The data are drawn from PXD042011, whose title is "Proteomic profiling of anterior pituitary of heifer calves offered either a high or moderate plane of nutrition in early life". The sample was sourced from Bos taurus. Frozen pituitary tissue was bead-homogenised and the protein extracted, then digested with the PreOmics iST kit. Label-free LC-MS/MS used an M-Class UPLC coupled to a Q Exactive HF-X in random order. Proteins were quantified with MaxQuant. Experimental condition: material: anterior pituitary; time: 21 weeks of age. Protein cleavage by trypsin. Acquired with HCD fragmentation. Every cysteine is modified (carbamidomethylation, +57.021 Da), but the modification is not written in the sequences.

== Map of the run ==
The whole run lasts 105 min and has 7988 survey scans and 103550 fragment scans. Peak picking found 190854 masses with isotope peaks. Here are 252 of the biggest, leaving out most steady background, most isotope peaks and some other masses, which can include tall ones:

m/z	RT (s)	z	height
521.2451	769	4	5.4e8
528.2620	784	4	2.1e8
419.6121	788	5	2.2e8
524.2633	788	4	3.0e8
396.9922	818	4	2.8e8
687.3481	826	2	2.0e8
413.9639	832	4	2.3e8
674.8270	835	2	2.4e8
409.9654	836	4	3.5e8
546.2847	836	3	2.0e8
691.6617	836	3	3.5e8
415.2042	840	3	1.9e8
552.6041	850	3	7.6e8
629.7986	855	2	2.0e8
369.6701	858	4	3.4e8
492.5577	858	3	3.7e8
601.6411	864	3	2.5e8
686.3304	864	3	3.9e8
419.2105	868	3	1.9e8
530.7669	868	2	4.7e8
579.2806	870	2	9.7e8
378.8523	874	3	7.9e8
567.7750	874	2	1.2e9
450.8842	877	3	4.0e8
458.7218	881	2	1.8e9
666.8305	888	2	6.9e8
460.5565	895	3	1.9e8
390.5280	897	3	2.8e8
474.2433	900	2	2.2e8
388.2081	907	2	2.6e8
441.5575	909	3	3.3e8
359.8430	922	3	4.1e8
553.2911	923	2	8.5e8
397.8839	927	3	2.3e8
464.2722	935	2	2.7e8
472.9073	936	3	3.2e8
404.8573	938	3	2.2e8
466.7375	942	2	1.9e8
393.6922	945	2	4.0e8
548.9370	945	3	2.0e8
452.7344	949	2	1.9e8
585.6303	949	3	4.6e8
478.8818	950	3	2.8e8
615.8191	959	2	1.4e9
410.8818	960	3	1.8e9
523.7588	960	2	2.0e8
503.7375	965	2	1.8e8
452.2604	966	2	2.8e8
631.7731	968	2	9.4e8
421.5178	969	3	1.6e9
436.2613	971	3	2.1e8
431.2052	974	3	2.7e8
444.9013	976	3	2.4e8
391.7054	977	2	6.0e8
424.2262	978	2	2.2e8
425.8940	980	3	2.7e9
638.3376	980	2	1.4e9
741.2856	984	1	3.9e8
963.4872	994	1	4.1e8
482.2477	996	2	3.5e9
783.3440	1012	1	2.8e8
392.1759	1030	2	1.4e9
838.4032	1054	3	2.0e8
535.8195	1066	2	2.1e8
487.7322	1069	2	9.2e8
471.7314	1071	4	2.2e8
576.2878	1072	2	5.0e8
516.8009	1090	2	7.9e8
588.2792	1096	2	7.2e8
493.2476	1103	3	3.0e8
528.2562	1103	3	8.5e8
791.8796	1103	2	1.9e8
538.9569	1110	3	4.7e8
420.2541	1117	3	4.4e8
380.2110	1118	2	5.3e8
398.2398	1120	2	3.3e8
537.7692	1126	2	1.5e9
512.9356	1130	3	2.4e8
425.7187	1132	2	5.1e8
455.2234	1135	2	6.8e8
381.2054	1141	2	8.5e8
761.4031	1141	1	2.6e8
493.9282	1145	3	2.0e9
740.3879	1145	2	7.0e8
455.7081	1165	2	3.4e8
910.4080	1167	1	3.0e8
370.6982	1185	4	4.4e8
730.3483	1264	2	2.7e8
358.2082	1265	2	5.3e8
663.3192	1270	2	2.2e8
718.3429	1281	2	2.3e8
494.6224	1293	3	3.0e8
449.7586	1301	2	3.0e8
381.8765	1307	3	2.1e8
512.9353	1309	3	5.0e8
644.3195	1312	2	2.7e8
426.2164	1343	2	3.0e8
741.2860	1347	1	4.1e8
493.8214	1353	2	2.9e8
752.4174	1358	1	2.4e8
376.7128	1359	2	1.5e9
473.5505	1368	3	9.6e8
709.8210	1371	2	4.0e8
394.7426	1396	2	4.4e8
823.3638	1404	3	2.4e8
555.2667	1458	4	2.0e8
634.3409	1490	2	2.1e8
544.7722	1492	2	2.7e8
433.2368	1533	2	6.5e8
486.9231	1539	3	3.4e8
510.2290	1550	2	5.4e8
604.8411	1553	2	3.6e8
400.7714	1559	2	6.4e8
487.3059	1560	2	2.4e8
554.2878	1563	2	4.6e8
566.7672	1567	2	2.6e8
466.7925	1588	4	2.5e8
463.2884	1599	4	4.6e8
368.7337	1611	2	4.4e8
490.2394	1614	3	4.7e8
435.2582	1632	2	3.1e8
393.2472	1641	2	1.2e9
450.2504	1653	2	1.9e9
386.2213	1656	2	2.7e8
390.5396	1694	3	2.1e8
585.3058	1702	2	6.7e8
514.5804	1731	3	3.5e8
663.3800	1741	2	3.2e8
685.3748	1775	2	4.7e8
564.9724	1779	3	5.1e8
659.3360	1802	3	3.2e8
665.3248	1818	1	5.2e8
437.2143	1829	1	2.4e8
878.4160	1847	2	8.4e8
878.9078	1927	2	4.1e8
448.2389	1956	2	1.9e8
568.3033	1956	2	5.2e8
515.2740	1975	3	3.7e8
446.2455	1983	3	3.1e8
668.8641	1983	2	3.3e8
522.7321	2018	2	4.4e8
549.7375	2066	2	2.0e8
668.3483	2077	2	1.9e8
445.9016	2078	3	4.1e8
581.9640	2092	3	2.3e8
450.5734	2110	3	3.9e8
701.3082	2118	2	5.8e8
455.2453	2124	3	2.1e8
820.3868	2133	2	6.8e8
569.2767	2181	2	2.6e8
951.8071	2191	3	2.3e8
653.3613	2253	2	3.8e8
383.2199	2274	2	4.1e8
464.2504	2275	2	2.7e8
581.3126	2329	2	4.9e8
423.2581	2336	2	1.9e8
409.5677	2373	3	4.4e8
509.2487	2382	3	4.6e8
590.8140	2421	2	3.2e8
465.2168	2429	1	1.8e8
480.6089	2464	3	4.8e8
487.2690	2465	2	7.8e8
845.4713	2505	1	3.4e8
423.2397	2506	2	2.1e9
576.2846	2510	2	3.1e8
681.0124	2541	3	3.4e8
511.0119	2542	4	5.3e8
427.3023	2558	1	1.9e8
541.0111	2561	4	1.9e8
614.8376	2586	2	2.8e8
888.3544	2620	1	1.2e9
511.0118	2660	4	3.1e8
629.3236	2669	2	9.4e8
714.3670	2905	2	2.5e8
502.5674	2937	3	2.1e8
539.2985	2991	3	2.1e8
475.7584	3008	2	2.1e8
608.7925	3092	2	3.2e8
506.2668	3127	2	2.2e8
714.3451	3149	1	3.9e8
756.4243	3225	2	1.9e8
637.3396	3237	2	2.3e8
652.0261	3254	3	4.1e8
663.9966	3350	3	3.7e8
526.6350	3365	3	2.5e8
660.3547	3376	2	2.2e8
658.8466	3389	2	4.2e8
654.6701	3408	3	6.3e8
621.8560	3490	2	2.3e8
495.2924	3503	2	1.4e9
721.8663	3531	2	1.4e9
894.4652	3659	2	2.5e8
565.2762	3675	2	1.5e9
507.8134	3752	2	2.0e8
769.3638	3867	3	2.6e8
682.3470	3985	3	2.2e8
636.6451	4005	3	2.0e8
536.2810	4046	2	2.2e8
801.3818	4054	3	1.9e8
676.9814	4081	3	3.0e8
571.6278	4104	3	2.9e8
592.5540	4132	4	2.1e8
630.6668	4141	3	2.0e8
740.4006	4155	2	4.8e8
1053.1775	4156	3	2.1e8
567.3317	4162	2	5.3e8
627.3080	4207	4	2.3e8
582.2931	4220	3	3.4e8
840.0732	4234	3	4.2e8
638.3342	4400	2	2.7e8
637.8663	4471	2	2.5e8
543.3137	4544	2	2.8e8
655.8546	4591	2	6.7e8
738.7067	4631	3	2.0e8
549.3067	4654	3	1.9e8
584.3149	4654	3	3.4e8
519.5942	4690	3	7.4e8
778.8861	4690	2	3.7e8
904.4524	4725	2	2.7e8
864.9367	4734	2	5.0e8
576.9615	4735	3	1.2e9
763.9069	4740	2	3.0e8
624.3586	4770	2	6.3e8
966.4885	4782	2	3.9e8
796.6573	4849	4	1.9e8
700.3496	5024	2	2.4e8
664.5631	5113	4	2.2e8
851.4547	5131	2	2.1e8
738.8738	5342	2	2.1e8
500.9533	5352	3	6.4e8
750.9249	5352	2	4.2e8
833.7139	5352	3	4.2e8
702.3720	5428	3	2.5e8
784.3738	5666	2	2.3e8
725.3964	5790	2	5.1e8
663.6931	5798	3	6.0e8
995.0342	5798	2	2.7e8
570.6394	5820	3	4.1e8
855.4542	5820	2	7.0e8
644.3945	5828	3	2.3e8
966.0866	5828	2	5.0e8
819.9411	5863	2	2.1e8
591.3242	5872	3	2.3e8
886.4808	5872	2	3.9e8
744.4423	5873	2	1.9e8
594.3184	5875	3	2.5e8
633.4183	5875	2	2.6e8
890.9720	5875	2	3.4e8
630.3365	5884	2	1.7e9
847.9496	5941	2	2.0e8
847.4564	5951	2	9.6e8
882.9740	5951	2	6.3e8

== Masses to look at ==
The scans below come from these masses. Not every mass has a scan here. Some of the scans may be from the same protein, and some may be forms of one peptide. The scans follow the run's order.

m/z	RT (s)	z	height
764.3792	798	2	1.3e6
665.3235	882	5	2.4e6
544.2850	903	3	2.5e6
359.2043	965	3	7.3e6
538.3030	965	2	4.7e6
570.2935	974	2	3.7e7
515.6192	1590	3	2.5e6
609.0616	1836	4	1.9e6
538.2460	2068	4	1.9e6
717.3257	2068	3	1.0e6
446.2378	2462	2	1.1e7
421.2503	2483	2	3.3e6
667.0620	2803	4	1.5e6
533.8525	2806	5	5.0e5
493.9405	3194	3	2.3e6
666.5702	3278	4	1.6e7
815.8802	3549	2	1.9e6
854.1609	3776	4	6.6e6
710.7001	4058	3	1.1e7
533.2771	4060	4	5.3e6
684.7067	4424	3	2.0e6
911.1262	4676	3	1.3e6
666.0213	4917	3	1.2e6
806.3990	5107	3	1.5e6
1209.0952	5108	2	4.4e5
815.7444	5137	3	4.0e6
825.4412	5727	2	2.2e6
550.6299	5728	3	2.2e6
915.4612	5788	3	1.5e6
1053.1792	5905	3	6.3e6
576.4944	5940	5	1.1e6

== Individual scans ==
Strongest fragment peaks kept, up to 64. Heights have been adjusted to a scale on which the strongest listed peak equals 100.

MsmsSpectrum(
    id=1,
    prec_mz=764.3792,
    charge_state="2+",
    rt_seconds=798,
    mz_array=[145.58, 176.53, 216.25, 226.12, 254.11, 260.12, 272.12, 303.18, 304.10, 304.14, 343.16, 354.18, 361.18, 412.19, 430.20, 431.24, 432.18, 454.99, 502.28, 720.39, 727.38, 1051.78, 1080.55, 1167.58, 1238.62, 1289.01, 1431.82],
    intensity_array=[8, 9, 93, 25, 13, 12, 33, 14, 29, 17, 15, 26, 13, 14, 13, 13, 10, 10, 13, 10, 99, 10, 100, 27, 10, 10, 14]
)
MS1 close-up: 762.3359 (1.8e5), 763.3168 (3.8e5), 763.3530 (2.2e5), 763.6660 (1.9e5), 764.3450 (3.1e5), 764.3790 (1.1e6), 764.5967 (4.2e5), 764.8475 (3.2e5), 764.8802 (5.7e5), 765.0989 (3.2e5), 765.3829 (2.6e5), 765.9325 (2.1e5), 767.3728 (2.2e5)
Best candidate: STTASPQQPQAQQR
Estimated confidence: 0.99
Source protein: Sorbin and SH3 domain containing 1 (SORBS1, A0AAA9TEP2)
Peak assignments: y2 at 303.18, y3 at 431.24, y4 at 502.28, y6 at 727.38, y9 at 1080.55, y10 at 1167.58, y11 at 1238.62, b4 at 361.18, b3-H2O at 272.12, b4-H2O at 343.16, b5-H2O at 430.20, internal PQ at 226.12, internal TAS at 260.12, internal PQQ at 354.18

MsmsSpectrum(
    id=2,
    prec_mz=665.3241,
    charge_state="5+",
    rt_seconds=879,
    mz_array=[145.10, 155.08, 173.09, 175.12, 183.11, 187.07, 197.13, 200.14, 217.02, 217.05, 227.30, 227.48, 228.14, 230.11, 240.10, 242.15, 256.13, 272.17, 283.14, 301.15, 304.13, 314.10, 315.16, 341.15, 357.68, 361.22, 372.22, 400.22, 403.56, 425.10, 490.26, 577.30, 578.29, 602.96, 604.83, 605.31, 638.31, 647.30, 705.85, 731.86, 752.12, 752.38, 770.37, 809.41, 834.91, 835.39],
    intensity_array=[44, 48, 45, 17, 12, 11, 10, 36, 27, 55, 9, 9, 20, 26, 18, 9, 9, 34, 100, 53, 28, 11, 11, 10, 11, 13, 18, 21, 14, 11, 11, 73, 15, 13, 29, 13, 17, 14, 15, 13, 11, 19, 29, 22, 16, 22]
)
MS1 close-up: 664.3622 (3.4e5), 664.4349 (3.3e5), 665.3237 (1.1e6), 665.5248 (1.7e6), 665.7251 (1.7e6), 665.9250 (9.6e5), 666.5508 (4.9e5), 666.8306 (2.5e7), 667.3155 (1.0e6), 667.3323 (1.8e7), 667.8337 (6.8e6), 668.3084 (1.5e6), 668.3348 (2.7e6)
Best candidate: ATQVGEKPAKDESANQEESDARVPAHSESVR
Estimated confidence: 0.90
Source protein: Vasodilator-stimulated phosphoprotein (VASP, Q2TA49)
Peak assignments: y1 at 175.12, y3 at 361.22, y4 at 490.26, y5 at 577.30, y6²⁺ at 357.68, y11²⁺ at 604.83, y11³⁺ at 403.56, y13²⁺ at 705.85, y14²⁺ at 770.37, y15²⁺ at 834.91, b2 at 173.09, b3 at 301.15, b4 at 400.22, b18³⁺ at 638.31, b2-H2O at 155.08, b3-H2O at 283.14, a2 at 145.10, a4 at 372.22, internal GE at 187.07, internal VP at 197.13, internal AK at 200.14, internal QV at 228.14, internal TQ at 230.11

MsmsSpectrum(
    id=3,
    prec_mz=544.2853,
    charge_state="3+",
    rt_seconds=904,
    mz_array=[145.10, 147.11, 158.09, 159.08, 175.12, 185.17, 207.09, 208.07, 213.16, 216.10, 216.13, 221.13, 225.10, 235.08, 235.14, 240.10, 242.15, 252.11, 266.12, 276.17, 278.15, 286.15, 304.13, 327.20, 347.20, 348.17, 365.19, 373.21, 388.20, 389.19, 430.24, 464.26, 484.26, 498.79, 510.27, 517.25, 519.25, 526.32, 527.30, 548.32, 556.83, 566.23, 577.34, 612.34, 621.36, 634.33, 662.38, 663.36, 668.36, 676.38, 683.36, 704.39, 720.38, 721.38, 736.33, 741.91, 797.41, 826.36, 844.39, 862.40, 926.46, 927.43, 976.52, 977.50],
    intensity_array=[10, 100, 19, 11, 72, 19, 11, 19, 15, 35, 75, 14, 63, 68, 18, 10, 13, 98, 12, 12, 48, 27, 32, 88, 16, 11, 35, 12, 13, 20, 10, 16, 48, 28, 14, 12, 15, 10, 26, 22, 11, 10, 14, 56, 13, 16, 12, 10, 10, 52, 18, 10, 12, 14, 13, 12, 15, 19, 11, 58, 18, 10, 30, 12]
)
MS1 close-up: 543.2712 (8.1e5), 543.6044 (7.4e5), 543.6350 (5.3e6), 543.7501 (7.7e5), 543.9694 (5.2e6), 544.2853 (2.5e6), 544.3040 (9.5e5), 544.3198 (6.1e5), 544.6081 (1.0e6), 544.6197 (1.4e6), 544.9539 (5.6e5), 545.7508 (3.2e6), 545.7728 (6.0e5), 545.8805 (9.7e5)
Best candidate: NHIVLQENAQHATR
Estimated confidence: 0.99
Source protein: CWF19-like protein 1 (CWF19L1, E1BG07)
Peak assignments: y1 at 175.12, y2 at 276.17, y3 at 347.20, y4 at 484.26, y6 at 683.36, y7 at 797.41, y8 at 926.46, b2 at 252.11, b3 at 365.19, b4 at 464.26, b5 at 577.34, b9²⁺ at 510.27, y1-NH3 at 158.09, b2-NH3 at 235.08, b3-NH3 at 348.17

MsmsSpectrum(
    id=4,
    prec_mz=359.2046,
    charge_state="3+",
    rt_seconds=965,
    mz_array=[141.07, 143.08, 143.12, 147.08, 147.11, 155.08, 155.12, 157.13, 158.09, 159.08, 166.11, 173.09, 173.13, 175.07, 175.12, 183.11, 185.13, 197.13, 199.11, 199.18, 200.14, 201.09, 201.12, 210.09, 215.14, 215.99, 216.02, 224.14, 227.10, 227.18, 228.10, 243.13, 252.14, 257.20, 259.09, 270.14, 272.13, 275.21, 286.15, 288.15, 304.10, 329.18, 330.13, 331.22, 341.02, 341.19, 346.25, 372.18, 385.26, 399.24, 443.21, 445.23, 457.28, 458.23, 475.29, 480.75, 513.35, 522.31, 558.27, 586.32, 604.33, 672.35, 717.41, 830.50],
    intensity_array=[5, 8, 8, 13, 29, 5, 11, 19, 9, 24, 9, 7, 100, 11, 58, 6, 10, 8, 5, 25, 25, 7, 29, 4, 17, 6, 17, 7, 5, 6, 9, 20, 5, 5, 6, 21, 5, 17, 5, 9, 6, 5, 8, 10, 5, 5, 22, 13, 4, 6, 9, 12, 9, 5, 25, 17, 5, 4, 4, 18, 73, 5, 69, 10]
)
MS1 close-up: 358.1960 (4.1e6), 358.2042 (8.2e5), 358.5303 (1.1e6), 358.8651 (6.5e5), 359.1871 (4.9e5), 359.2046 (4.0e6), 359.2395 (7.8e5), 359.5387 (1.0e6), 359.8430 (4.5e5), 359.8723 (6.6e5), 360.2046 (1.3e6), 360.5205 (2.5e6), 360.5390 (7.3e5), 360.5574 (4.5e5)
Best candidate: ASSLIEEAKK
Estimated confidence: 0.99
Source protein: Talin 1 (TLN1, A0AAA9RW41)
Peak assignments: y1 at 147.11, y2 at 275.21, y3 at 346.25, y4 at 475.29, y5 at 604.33, y6 at 717.41, y7 at 830.50, b2 at 159.08, y2-H2O at 257.20, y4-H2O at 457.28, y5-H2O at 586.32, b2-H2O at 141.07, b3-H2O at 228.10, internal SSL-H2O at 270.14, internal SSL at 288.15, internal EAK at 329.18, internal EEA at 330.13, internal IEE at 372.18, internal EEAK at 458.23

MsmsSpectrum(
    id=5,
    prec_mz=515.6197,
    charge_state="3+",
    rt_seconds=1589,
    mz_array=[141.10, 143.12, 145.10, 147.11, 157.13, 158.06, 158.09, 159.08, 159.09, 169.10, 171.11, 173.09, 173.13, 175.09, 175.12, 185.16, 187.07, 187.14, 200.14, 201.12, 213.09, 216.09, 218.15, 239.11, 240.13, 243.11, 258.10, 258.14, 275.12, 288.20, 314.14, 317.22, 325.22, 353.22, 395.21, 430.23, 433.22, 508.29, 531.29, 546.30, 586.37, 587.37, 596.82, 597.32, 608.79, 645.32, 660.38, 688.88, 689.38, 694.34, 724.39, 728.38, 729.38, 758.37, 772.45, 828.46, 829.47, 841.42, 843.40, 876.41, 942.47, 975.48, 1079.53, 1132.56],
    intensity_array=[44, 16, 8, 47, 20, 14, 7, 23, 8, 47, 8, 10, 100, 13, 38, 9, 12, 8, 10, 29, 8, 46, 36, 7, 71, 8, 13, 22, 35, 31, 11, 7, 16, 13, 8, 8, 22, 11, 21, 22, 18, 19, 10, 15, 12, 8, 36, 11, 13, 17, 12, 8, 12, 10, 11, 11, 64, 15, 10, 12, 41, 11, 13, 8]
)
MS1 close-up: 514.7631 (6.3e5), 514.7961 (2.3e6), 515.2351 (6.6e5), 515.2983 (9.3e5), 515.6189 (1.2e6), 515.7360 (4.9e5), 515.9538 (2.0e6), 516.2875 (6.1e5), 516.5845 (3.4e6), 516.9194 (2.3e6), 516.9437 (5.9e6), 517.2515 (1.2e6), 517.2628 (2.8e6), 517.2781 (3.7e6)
Best candidate: PAALPSSRGEYVVAK
Estimated confidence: 0.99
Source protein: NADH dehydrogenase [ubiquinone] iron-sulfur protein 7, mitochondrial (NDUFS7, P42026)
Peak assignments: y1 at 147.11, y2 at 218.15, y3 at 317.22, y11²⁺ at 596.82, y13²⁺ at 688.88, y14²⁺ at 724.39, b2 at 169.10, b3 at 240.13, b4 at 353.22, y2-H2O at 200.14, y2-NH3 at 201.12, a2 at 141.10, a4 at 325.22, y13²⁺+i at 689.38

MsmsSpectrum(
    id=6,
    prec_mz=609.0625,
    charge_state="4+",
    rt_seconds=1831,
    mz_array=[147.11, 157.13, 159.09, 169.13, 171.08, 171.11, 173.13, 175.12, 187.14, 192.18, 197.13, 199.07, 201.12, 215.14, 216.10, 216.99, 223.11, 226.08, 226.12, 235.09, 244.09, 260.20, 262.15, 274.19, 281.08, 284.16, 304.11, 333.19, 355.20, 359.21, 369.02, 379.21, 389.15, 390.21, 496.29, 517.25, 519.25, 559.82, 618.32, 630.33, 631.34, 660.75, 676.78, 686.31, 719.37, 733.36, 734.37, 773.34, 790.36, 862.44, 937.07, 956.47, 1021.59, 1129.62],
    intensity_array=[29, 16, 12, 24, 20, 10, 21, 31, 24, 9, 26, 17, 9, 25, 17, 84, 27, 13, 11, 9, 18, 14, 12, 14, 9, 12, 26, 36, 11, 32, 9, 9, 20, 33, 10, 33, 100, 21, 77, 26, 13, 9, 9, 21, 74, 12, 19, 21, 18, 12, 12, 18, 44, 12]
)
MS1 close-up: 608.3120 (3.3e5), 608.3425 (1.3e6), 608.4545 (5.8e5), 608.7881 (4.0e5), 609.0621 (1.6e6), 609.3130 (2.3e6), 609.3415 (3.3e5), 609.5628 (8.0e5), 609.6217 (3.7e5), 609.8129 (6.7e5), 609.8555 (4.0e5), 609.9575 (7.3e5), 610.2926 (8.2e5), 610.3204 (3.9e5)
Best candidate: KCEVLCGQSNKPVTLTVEQSR
Estimated confidence: 0.99
Source protein: Transmembrane 9 superfamily member 4 (TM9SF4, A5D7E2)
Peak assignments: y1 at 175.12, y2 at 262.15, y3 at 390.21, y4 at 519.25, y5 at 618.32, y6 at 719.37, y10 at 1129.62, b4 at 517.25, b5 at 630.33, b6 at 790.36, b6-NH3 at 773.34, internal CEV at 389.15

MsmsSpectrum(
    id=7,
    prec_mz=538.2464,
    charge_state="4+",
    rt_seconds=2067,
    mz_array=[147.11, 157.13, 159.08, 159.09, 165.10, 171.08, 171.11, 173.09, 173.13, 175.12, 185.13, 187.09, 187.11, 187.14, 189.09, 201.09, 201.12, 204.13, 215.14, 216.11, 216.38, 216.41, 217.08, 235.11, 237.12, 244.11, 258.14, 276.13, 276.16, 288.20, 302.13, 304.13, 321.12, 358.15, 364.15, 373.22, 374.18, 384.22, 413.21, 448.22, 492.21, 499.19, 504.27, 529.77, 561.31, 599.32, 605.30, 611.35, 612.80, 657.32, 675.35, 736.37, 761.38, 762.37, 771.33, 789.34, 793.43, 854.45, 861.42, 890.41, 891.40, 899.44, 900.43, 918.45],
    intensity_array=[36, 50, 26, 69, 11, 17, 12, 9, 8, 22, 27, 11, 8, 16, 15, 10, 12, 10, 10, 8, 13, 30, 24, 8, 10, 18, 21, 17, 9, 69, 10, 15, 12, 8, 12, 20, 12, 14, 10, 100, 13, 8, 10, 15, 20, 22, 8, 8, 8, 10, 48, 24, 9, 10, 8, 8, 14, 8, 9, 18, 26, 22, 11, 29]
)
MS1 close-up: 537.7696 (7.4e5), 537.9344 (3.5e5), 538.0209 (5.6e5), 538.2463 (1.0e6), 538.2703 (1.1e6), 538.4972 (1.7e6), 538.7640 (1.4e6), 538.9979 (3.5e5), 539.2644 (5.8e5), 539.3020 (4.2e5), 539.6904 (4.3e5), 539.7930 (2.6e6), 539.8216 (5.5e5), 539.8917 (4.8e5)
Best candidate: TDFQQGCAETLYHSVHEK
Estimated confidence: 0.99
Source protein: Persulfide dioxygenase ETHE1, mitochondrial (ETHE1, Q3T094)
Peak assignments: y1 at 147.11, y3 at 413.21, y5 at 599.32, y6 at 736.37, y7 at 899.44, y11²⁺ at 657.32, b2 at 217.08, b3 at 364.15, b4 at 492.21, y2-H2O at 258.14, y10-H2O²⁺ at 612.80, a2 at 189.09

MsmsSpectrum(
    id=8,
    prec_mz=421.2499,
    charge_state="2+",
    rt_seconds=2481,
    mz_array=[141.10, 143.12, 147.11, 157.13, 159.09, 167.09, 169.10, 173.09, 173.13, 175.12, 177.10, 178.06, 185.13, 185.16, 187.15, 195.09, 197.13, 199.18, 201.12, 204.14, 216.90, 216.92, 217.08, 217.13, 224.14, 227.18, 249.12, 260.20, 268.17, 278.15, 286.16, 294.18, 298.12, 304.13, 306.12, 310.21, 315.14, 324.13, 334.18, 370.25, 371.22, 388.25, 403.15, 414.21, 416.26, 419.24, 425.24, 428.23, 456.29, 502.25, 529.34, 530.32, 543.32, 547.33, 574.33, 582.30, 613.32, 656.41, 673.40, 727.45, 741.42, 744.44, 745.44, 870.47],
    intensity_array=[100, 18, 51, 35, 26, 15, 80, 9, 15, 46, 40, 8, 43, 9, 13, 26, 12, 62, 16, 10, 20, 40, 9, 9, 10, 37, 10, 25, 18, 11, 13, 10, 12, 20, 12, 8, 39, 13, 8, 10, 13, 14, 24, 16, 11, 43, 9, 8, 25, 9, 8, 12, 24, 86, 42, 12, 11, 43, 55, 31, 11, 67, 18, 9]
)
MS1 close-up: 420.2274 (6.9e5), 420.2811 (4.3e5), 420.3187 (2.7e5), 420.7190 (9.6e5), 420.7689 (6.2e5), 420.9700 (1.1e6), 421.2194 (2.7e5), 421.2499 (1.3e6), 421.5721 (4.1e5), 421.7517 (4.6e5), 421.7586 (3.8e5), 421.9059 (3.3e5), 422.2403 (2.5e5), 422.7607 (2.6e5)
Best candidate: PAVWQLK
Estimated confidence: 0.99
Source protein: Talin 1 (TLN1, A0AAA9RW41)
Peak assignments: y1 at 147.11, y2 at 260.20, y3 at 388.25, y4 at 574.33, y5 at 673.40, y6 at 744.44, b2 at 169.10, b3 at 268.17, b5 at 582.30, y3-H2O at 370.25, a2 at 141.10, internal VWQ at 414.21, internal WQL at 428.23, Imm-W at 159.09

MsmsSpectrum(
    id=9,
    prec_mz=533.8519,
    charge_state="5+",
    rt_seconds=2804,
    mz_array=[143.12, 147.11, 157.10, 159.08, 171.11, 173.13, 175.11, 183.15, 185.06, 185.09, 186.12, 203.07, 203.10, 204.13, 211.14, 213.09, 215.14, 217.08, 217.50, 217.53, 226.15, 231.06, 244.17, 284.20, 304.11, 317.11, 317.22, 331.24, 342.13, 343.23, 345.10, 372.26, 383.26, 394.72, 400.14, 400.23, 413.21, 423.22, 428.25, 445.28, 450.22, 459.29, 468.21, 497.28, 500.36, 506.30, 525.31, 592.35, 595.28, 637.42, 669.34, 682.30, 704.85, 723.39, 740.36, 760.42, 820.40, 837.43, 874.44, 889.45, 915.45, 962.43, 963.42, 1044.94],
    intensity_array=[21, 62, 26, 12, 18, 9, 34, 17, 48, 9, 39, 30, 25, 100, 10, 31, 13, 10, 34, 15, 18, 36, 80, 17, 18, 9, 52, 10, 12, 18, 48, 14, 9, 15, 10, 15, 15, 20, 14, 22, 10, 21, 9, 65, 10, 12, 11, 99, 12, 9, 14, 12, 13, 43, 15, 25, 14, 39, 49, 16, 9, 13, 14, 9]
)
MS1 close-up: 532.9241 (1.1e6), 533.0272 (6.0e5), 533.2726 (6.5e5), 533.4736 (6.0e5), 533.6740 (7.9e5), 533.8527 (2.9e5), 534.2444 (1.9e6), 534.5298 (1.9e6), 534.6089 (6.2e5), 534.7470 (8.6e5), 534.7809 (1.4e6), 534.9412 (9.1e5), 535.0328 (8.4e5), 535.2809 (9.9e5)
Best candidate: SKDHFGLEGDEESTMLEDSVSPKK
Estimated confidence: 0.90
Source protein: Talin 1 (TLN1, A0AAA9RW41)
Peak assignments: y1 at 147.11, y3 at 372.26, y4 at 459.29, y7 at 760.42, y8 at 889.45, b4 at 468.21, b4-H2O at 450.22
Another precursor seems to contribute: VALVYGQMNEPPGAR/3 at m/z 534.61, with b2 at 171.11, b3 at 284.20, b4 at 383.26, y4 at 400.23, y5 at 497.28

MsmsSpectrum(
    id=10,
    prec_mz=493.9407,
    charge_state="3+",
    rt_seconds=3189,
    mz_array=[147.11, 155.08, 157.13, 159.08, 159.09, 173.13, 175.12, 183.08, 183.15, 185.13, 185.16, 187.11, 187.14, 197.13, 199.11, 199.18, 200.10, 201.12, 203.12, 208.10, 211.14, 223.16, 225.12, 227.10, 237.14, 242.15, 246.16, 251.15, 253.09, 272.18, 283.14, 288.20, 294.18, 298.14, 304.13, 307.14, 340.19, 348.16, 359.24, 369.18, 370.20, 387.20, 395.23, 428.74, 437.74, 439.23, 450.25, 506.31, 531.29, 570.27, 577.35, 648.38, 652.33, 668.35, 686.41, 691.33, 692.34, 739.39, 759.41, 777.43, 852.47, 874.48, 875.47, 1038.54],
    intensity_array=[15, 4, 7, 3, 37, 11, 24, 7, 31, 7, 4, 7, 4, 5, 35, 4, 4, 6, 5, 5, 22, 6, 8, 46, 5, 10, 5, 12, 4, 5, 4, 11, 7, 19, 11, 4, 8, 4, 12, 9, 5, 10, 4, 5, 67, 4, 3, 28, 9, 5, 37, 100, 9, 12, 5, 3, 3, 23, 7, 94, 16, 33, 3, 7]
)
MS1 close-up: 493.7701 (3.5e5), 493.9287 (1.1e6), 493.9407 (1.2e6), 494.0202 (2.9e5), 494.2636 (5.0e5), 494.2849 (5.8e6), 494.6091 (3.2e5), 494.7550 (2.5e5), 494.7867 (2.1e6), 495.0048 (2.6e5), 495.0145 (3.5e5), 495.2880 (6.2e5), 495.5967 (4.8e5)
Best candidate: LQSLWLAHNEIR
Estimated confidence: 0.99
Source protein: Immunoglobulin superfamily containing leucine-rich repeat protein (ISLR, A4IFA6)
Peak assignments: y1 at 175.12, y2 at 288.20, y4 at 531.29, y5 at 668.35, y6 at 739.39, y6²⁺ at 370.20, y7 at 852.47, y8 at 1038.54, b2 at 242.15, b2-NH3 at 225.12, Imm-W at 159.09

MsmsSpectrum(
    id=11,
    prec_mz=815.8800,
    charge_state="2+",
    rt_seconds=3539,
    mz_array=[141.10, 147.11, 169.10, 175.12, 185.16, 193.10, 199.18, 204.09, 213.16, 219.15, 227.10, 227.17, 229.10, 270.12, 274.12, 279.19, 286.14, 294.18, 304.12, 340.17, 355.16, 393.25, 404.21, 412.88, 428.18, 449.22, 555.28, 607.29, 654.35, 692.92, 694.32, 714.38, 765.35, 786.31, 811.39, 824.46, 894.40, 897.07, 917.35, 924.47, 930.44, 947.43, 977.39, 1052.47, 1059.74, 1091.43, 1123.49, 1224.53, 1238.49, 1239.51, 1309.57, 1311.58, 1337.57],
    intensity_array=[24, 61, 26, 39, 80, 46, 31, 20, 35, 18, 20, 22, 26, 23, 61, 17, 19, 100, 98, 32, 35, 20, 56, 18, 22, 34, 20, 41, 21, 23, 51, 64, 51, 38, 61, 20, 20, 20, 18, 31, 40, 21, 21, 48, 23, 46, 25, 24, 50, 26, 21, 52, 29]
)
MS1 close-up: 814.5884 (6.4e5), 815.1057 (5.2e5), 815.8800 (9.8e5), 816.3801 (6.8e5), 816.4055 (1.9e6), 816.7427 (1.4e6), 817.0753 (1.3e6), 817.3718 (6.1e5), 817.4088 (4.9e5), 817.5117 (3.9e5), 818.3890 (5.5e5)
Best candidate: [Acetyl]-GNRAEEDYNFVFK
Estimated confidence: 0.90
Source protein: Ras-related protein Rab-25 (RAB25, Q58DW6)
Peak assignments: y1 at 147.11, y2 at 294.18, y3 at 393.25, y5 at 654.35, b8 at 977.39, b9 at 1091.43, b10 at 1238.49, b11 at 1337.57, a11 at 1309.57

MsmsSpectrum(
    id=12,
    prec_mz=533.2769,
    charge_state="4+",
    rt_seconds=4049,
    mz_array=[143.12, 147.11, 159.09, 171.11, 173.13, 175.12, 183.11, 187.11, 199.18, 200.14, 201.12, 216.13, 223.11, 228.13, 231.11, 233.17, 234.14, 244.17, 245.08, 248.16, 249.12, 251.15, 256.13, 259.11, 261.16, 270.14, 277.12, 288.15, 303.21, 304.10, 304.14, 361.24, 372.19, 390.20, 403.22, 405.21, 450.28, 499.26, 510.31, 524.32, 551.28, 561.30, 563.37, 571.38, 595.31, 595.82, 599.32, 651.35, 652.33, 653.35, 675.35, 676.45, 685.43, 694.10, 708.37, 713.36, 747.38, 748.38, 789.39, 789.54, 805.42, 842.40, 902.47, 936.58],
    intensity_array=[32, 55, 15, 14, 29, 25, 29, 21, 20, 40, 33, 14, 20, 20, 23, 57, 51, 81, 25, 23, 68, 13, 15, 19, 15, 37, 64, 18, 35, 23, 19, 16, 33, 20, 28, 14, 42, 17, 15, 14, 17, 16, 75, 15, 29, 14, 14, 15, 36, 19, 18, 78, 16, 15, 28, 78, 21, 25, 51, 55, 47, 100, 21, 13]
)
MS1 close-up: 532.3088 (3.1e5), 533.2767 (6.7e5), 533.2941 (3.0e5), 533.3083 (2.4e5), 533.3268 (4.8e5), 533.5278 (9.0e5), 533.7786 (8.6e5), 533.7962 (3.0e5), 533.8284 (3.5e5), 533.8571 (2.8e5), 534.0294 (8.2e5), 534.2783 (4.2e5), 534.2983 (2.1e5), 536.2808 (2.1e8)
Best candidate: NLRDVDEVSSLLHTSVMSK
Estimated confidence: 0.99
Source protein: T-complex protein 1 subunit theta (CCT8, Q3ZCI9)
Peak assignments: y1 at 147.11, y2 at 234.14, y5 at 551.28, y6 at 652.33, y7 at 789.39, y8 at 902.47, y11²⁺ at 595.31, b2 at 228.13, b4 at 499.26, b6 at 713.36, b7 at 842.40, y2-H2O at 216.13, a2 at 200.14, internal SSL-H2O at 270.14, internal SSL at 288.15
Another precursor seems to contribute: EFLLIFRK/2 at m/z 533.33, with b2 at 277.12, y2 at 303.21, b3 at 390.20, y3 at 450.28, y4 at 563.37, y5 at 676.45, y6 at 789.54

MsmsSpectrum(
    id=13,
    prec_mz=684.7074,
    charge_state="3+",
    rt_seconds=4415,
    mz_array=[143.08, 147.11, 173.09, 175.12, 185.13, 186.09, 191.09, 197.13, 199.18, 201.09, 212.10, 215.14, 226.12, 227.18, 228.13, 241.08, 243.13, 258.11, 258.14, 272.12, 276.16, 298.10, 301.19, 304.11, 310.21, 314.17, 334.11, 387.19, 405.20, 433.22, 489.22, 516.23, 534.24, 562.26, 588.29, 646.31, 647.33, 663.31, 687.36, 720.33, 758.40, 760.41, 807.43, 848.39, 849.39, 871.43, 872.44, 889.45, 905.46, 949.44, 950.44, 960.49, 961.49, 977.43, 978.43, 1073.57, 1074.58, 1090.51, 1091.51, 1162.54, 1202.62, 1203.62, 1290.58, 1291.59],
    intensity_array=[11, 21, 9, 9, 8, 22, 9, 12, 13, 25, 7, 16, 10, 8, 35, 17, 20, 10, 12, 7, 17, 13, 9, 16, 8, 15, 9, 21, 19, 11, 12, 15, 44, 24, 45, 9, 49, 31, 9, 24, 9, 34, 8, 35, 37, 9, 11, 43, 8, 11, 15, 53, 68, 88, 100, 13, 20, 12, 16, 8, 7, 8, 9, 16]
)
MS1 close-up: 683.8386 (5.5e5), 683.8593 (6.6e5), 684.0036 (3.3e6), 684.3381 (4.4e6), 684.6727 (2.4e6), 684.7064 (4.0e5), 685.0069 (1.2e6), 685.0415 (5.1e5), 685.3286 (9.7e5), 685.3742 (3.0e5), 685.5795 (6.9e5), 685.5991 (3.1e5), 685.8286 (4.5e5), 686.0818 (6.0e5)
Best candidate: LNLPKPQQIDFAVPANMR
Estimated confidence: 0.90
Source protein: Persulfide dioxygenase ETHE1, mitochondrial (ETHE1, Q3T094)
Peak assignments: y1 at 175.12, y5 at 588.29, y6 at 687.36, y7 at 758.40, y8 at 905.46, b2 at 228.13, y17-NH3²⁺ at 961.49
Another precursor seems to contribute: RFEETGQELAELLEEEK/3 at m/z 684.00, with y1 at 147.11, y2 at 276.16, y3 at 405.20, b3 at 433.22, y4 at 534.24, b4 at 562.26, y5 at 647.33, b5 at 663.31, b6 at 720.33, y6 at 760.41, b7 at 848.39, y7 at 889.45, y8 at 960.49, b8 at 977.43, b9 at 1090.51, y10 at 1202.62

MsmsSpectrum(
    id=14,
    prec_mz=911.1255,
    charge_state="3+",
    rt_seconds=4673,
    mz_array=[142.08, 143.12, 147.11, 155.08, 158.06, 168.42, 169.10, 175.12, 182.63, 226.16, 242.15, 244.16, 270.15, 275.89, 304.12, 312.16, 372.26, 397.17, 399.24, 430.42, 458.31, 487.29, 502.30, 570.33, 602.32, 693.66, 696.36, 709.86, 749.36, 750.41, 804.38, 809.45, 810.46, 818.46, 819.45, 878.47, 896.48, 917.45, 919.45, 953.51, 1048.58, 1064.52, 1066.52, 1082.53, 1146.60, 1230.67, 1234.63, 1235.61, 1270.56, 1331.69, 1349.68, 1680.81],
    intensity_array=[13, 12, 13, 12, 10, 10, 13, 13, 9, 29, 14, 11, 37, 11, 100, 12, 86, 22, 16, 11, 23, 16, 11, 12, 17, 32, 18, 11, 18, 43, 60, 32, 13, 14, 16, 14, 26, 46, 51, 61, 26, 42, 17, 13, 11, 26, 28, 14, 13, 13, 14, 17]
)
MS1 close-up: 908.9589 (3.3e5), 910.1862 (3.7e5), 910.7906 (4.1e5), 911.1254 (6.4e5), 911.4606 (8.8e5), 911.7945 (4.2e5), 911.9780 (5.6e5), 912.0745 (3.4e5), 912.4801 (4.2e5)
Best candidate: ERIPEALSGPPSDFGLFLSDDDPKK as its M+1 isotope
Estimated confidence: 0.99
Source protein: Talin 1 (TLN1, A0AAA9RW41)
Peak assignments: y1 at 147.11, y3 at 372.26, y4 at 487.29, y5 at 602.32, y7 at 804.38, y8 at 917.45, y9 at 1064.52, y15 at 1680.81, b3 at 399.24, b6 at 696.36, b7 at 809.45, b8 at 896.48, b9 at 953.51, b12 at 1234.63, b13 at 1349.68, b8-H2O at 878.47, internal GP at 155.08, internal PK at 226.16, internal PPSD at 397.17

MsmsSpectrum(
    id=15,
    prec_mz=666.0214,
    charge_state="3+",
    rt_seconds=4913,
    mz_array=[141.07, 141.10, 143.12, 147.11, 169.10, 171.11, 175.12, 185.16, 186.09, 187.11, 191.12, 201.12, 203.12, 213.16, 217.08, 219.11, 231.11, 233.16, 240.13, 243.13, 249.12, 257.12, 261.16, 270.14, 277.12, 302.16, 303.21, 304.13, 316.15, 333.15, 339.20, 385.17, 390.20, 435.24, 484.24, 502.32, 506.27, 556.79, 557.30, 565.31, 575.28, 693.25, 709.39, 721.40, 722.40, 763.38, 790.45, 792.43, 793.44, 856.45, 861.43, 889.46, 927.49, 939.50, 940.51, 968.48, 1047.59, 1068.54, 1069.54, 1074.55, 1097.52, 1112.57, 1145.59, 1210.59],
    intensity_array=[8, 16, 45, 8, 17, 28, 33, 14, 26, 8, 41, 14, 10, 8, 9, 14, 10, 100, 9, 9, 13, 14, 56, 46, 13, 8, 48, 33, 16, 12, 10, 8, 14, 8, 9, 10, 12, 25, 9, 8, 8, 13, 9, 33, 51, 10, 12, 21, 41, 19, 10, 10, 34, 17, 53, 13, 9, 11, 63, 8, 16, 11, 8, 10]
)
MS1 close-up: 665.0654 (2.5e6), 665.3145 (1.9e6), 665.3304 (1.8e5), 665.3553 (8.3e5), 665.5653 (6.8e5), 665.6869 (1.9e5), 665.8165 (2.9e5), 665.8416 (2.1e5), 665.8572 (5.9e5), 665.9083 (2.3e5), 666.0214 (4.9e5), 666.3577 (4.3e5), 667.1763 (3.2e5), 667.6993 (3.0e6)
Best candidate: LGLSVSEVIEGYEIACKK as its M+1 isotope
Estimated confidence: 0.90
Source protein: T-complex protein 1 subunit theta (CCT8, Q3ZCI9)
Peak assignments: y1 at 147.11, y3 at 435.24, y4 at 506.27, y8 at 968.48, y9 at 1097.52, y10 at 1210.59, y13²⁺ at 763.38, b2 at 171.11, a2 at 143.12

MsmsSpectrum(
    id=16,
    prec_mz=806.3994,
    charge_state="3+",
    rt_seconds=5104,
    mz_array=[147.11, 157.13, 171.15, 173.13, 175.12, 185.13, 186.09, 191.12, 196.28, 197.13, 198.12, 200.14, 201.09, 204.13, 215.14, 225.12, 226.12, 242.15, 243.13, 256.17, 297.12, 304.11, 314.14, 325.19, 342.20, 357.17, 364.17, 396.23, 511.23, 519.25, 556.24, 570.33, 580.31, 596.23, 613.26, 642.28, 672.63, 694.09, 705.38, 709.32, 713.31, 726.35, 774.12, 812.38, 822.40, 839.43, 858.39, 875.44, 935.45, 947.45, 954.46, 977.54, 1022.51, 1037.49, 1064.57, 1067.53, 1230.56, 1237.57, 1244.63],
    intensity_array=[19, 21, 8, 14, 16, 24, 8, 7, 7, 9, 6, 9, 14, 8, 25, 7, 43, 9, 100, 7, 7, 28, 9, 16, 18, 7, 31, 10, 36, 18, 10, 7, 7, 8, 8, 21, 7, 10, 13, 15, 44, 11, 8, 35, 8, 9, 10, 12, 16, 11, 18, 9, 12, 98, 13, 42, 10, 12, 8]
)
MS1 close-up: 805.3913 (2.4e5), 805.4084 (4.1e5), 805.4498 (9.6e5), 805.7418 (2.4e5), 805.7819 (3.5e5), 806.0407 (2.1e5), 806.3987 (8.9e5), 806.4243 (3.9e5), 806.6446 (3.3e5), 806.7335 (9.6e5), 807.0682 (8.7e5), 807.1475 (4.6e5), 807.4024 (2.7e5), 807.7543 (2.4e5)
Best candidate: LEVPTDGNAGLLAEPQVAMFCGK
Estimated confidence: 0.99
Source protein: Amyloid-beta A4 protein (APP, A0A3Q1LUG2)
Peak assignments: y1 at 147.11, y2 at 204.13, y3 at 364.17, y4 at 511.23, y5 at 642.28, y6 at 713.31, y7 at 812.38, y9 at 1037.49, y9²⁺ at 519.25, y11 at 1237.57, b2 at 243.13, b3 at 342.20, b10 at 954.46, b11 at 1067.53, b2-H2O at 225.12, a2 at 215.14, internal LA-CO at 157.13, internal LA at 185.13, internal NA at 186.09, internal VP at 197.13, internal PQ-CO at 198.12, internal AE at 201.09, internal PQ at 226.12, internal AGL at 242.15, internal PTD at 314.14, internal PQV at 325.19, internal PQVA at 396.23, internal PTDGNA at 556.24

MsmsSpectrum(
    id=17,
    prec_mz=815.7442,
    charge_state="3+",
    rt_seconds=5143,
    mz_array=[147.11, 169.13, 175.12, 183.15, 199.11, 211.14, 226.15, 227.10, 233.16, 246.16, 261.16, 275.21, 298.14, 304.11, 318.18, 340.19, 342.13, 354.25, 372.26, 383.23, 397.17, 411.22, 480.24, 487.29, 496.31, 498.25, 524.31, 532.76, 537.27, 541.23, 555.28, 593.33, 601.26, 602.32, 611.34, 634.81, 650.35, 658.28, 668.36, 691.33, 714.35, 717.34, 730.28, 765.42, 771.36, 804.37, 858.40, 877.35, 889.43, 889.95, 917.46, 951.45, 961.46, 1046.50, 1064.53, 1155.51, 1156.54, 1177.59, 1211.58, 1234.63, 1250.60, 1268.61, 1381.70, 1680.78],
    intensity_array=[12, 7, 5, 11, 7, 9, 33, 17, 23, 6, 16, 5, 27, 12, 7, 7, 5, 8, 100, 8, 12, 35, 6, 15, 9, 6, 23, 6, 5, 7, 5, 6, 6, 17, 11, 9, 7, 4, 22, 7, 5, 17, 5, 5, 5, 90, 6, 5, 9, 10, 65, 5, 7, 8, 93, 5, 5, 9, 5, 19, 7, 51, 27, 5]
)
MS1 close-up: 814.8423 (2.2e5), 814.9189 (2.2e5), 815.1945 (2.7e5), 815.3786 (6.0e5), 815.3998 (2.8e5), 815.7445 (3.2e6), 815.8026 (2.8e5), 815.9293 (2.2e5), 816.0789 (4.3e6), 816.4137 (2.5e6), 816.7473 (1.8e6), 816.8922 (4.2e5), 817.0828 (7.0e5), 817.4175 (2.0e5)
Best candidate: IPEALSGPPSDFGLFLSDDDPKK
Estimated confidence: 0.98
Source protein: Talin 1 (TLN1, A0AAA9RW41)
Peak assignments: y1 at 147.11, y2 at 275.21, y3 at 372.26, y4 at 487.29, y5 at 602.32, y6 at 717.34, y7 at 804.37, y8 at 917.46, y9²⁺ at 532.76, y10 at 1177.59, y11 at 1234.63, y16²⁺ at 889.43, y18²⁺ at 961.46, b2 at 211.14, b3 at 340.19, b4 at 411.22, b5 at 524.31, b6 at 611.34, b7 at 668.36, b8 at 765.42, b11 at 1064.53, b12 at 1211.58, b13 at 1268.61, b14 at 1381.70, y3-H2O at 354.25, b6-H2O at 593.33, b7-H2O at 650.35, b11-H2O at 1046.50, b13-H2O at 1250.60, a2 at 183.15, a4 at 383.23, a5 at 496.31, internal PE-CO at 199.11, internal PK at 226.15, internal PE at 227.10, internal LF-CO at 233.16, internal LF at 261.16, internal PEA at 298.14, internal FGL at 318.18, internal PPSD at 397.17, internal PEALS at 498.25, internal PEALSG at 555.28, internal PPSDFG at 601.26

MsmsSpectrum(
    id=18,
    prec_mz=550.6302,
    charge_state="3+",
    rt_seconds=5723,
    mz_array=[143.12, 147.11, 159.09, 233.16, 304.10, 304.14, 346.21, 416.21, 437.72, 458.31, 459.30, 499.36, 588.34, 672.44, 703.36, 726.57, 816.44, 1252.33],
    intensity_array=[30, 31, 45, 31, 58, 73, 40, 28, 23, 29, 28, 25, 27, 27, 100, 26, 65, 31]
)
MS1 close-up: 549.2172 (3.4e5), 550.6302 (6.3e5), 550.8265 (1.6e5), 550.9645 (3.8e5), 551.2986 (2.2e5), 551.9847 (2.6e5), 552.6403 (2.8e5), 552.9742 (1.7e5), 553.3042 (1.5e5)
Best candidate: TSQVVATFLDELAQK
Estimated confidence: 0.99
Source protein: Thimet oligopeptidase (THOP1, Q1JPJ8)
Peak assignments: y1 at 147.11, y3 at 346.21, y4 at 459.30, y5 at 588.34, y6 at 703.36, y7 at 816.44, b4 at 416.21

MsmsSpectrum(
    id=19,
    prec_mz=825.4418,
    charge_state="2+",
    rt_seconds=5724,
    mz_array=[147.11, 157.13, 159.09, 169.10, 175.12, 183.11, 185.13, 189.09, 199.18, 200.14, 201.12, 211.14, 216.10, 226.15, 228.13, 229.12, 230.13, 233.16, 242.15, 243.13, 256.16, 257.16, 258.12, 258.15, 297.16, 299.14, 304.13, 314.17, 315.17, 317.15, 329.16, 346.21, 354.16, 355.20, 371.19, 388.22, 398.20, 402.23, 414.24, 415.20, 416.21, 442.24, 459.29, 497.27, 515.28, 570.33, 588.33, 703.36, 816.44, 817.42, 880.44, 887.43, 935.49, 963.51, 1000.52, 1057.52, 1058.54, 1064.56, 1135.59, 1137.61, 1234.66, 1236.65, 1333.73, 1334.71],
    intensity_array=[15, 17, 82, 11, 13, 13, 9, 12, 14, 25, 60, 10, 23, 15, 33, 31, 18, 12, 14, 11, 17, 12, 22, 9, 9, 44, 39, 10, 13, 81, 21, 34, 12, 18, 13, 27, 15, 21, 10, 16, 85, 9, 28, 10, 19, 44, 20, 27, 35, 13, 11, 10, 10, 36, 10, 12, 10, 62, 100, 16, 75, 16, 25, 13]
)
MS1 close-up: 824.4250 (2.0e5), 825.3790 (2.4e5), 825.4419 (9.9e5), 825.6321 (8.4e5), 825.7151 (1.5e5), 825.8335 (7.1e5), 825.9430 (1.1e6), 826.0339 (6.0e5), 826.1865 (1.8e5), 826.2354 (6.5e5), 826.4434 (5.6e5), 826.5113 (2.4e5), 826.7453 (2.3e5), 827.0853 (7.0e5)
The same neutral mass as scan 18, at another charge and at about the same time. Shared peaks include scan 18's b4, y1, y3, y4, y5, y6 and y7.
Best candidate: TSQVVATFLDELAQK
Estimated confidence: 0.99
Source protein: Thimet oligopeptidase (THOP1, Q1JPJ8)
Peak assignments: y1 at 147.11, y3 at 346.21, y4 at 459.29, y5 at 588.33, y6 at 703.36, y7 at 816.44, y8 at 963.51, y9 at 1064.56, y10 at 1135.59, y11 at 1234.66, y12 at 1333.73, b2 at 189.09, b3 at 317.15, b4 at 416.21, b5 at 515.28, y2-H2O at 257.16, y5-H2O at 570.33, b3-H2O at 299.14, b4-H2O at 398.20, b5-H2O at 497.27, a4 at 388.22, internal LA-CO at 157.13, internal LA at 185.13, internal QV-CO at 200.14, internal LD-CO at 201.12, internal SQ at 216.10, internal QV at 228.13, internal LD at 229.12, internal EL at 243.13, internal ELA at 314.17

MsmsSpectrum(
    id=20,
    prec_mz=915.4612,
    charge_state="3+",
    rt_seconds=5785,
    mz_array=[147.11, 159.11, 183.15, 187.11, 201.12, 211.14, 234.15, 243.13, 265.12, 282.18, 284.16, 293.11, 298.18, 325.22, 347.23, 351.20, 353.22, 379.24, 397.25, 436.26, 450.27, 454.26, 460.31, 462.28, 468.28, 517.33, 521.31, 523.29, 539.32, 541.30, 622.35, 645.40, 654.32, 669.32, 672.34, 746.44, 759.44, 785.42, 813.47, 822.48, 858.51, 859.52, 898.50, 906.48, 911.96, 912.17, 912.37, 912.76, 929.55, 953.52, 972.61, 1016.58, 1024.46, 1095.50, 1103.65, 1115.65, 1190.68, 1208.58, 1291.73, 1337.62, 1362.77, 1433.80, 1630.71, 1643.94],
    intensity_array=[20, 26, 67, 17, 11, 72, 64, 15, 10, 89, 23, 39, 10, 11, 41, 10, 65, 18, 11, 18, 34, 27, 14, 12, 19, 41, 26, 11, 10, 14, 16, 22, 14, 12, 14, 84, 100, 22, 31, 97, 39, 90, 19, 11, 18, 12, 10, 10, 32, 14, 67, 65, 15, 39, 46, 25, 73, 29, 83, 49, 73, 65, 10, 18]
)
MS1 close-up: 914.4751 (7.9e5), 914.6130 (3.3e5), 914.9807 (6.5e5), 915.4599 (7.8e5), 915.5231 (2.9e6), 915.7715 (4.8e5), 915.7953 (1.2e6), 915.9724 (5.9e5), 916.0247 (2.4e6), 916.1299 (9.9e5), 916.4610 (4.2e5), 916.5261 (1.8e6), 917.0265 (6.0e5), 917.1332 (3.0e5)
Best candidate: VDIDDHTDLALEYEVSAVPTVLAMK
Estimated confidence: 0.90
Source protein: Thioredoxin, mitochondrial (TXN2, Q95108)
Peak assignments: y1 at 147.11, y4 at 462.28, y7 at 759.44, y8 at 858.51, y9 at 929.55, y10 at 1016.58, y11 at 1115.65, b9 at 1024.46, b10 at 1095.50, b11 at 1208.58, b12 at 1337.62, b12²⁺ at 669.32, a2 at 187.11, internal VPT at 298.18
Another precursor seems to contribute: SVPLAATSMLITQGLISK/2 at m/z 915.52, with y2 at 234.15, b3 at 284.16, y3 at 347.23, b4 at 397.25, y4 at 460.31, b5 at 468.28, y5 at 517.33, b6 at 539.32, y6 at 645.40, y7 at 746.44, y8 at 859.52, y9 at 972.61, y10 at 1103.65, y11 at 1190.68, y12 at 1291.73, y13 at 1362.77, y14 at 1433.80, y16 at 1643.94

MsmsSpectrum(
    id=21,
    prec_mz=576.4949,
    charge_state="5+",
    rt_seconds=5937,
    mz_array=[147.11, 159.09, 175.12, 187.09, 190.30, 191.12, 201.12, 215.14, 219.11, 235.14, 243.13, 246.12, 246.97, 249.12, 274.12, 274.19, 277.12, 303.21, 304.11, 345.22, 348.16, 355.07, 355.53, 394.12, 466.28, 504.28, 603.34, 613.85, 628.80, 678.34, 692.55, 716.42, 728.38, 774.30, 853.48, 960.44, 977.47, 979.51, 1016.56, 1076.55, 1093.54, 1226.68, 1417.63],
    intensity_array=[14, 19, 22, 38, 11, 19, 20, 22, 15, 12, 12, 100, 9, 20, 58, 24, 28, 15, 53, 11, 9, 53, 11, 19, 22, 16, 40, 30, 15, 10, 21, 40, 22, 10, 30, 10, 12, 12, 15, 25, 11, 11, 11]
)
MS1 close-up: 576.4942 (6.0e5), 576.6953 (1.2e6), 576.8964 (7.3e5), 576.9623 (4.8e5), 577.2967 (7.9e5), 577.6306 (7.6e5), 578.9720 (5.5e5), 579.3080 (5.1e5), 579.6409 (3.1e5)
Best candidate: LELVHQGPMAVAFEVYDDFLHYRK as its M+1 isotope
Estimated confidence: 0.90
Source protein: Dipeptidyl peptidase 1 (CTSC, Q3ZCJ8)
Peak assignments: y1 at 147.11, y2 at 303.21, y3 at 466.28, y4 at 603.34, y5 at 716.42, y8 at 1093.54, y9²⁺ at 628.80, y10²⁺ at 678.34, b2 at 243.13, b10 at 1076.55, a2 at 215.14, internal YDD at 394.12

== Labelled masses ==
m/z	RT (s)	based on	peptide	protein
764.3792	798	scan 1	STTASPQQPQAQQR	SORBS1
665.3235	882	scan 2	ATQVGEKPAKDESANQEESDARVPAHSESVR	VASP
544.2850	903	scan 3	NHIVLQENAQHATR	CWF19L1
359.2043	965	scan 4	ASSLIEEAKK	TLN1
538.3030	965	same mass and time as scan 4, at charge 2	ASSLIEEAKK	TLN1
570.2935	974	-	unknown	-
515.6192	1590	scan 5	PAALPSSRGEYVVAK	NDUFS7
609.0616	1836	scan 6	KCEVLCGQSNKPVTLTVEQSR	TM9SF4
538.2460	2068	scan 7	TDFQQGCAETLYHSVHEK	ETHE1
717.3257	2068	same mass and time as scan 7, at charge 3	TDFQQGCAETLYHSVHEK	ETHE1
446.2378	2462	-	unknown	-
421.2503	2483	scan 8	PAVWQLK	TLN1
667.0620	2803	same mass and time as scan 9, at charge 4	SKDHFGLEGDEESTMLEDSVSPKK	TLN1
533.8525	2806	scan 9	SKDHFGLEGDEESTMLEDSVSPKK	TLN1
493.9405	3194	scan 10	LQSLWLAHNEIR	ISLR
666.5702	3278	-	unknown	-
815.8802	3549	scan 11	[Acetyl]-GNRAEEDYNFVFK	RAB25
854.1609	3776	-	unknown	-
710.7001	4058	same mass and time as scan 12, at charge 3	NLRDVDEVSSLLHTSVMSK	CCT8
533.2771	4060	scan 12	NLRDVDEVSSLLHTSVMSK	CCT8
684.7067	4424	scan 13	LNLPKPQQIDFAVPANMR	ETHE1
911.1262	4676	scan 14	ERIPEALSGPPSDFGLFLSDDDPKK as its M+1 isotope	TLN1
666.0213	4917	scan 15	LGLSVSEVIEGYEIACKK as its M+1 isotope	CCT8
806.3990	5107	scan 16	LEVPTDGNAGLLAEPQVAMFCGK	APP
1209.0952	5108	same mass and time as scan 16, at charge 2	LEVPTDGNAGLLAEPQVAMFCGK	APP
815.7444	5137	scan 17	IPEALSGPPSDFGLFLSDDDPKK	TLN1
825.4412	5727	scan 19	TSQVVATFLDELAQK	THOP1
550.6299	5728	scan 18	TSQVVATFLDELAQK	THOP1
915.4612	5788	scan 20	VDIDDHTDLALEYEVSAVPTVLAMK	TXN2
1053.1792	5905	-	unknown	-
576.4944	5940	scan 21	LELVHQGPMAVAFEVYDDFLHYRK as its M+1 isotope	CTSC

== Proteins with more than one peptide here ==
- Scans 4, 8, 9, 14 and 17: 5 peptides of Talin 1 (TLN1, A0AAA9RW41). These scans cover residues 34-58, 405-428, 1179-1188 and 2126-2132 of its 2558 residues.
- Scans 7 and 13: 2 peptides of Persulfide dioxygenase ETHE1, mitochondrial (ETHE1, Q3T094). These scans cover residues 164-181 and 229-246 of its 254 residues.
- Scans 12 and 15: 2 peptides of T-complex protein 1 subunit theta (CCT8, Q3ZCI9). These scans cover residues 121-138 and 153-171 of its 548 residues.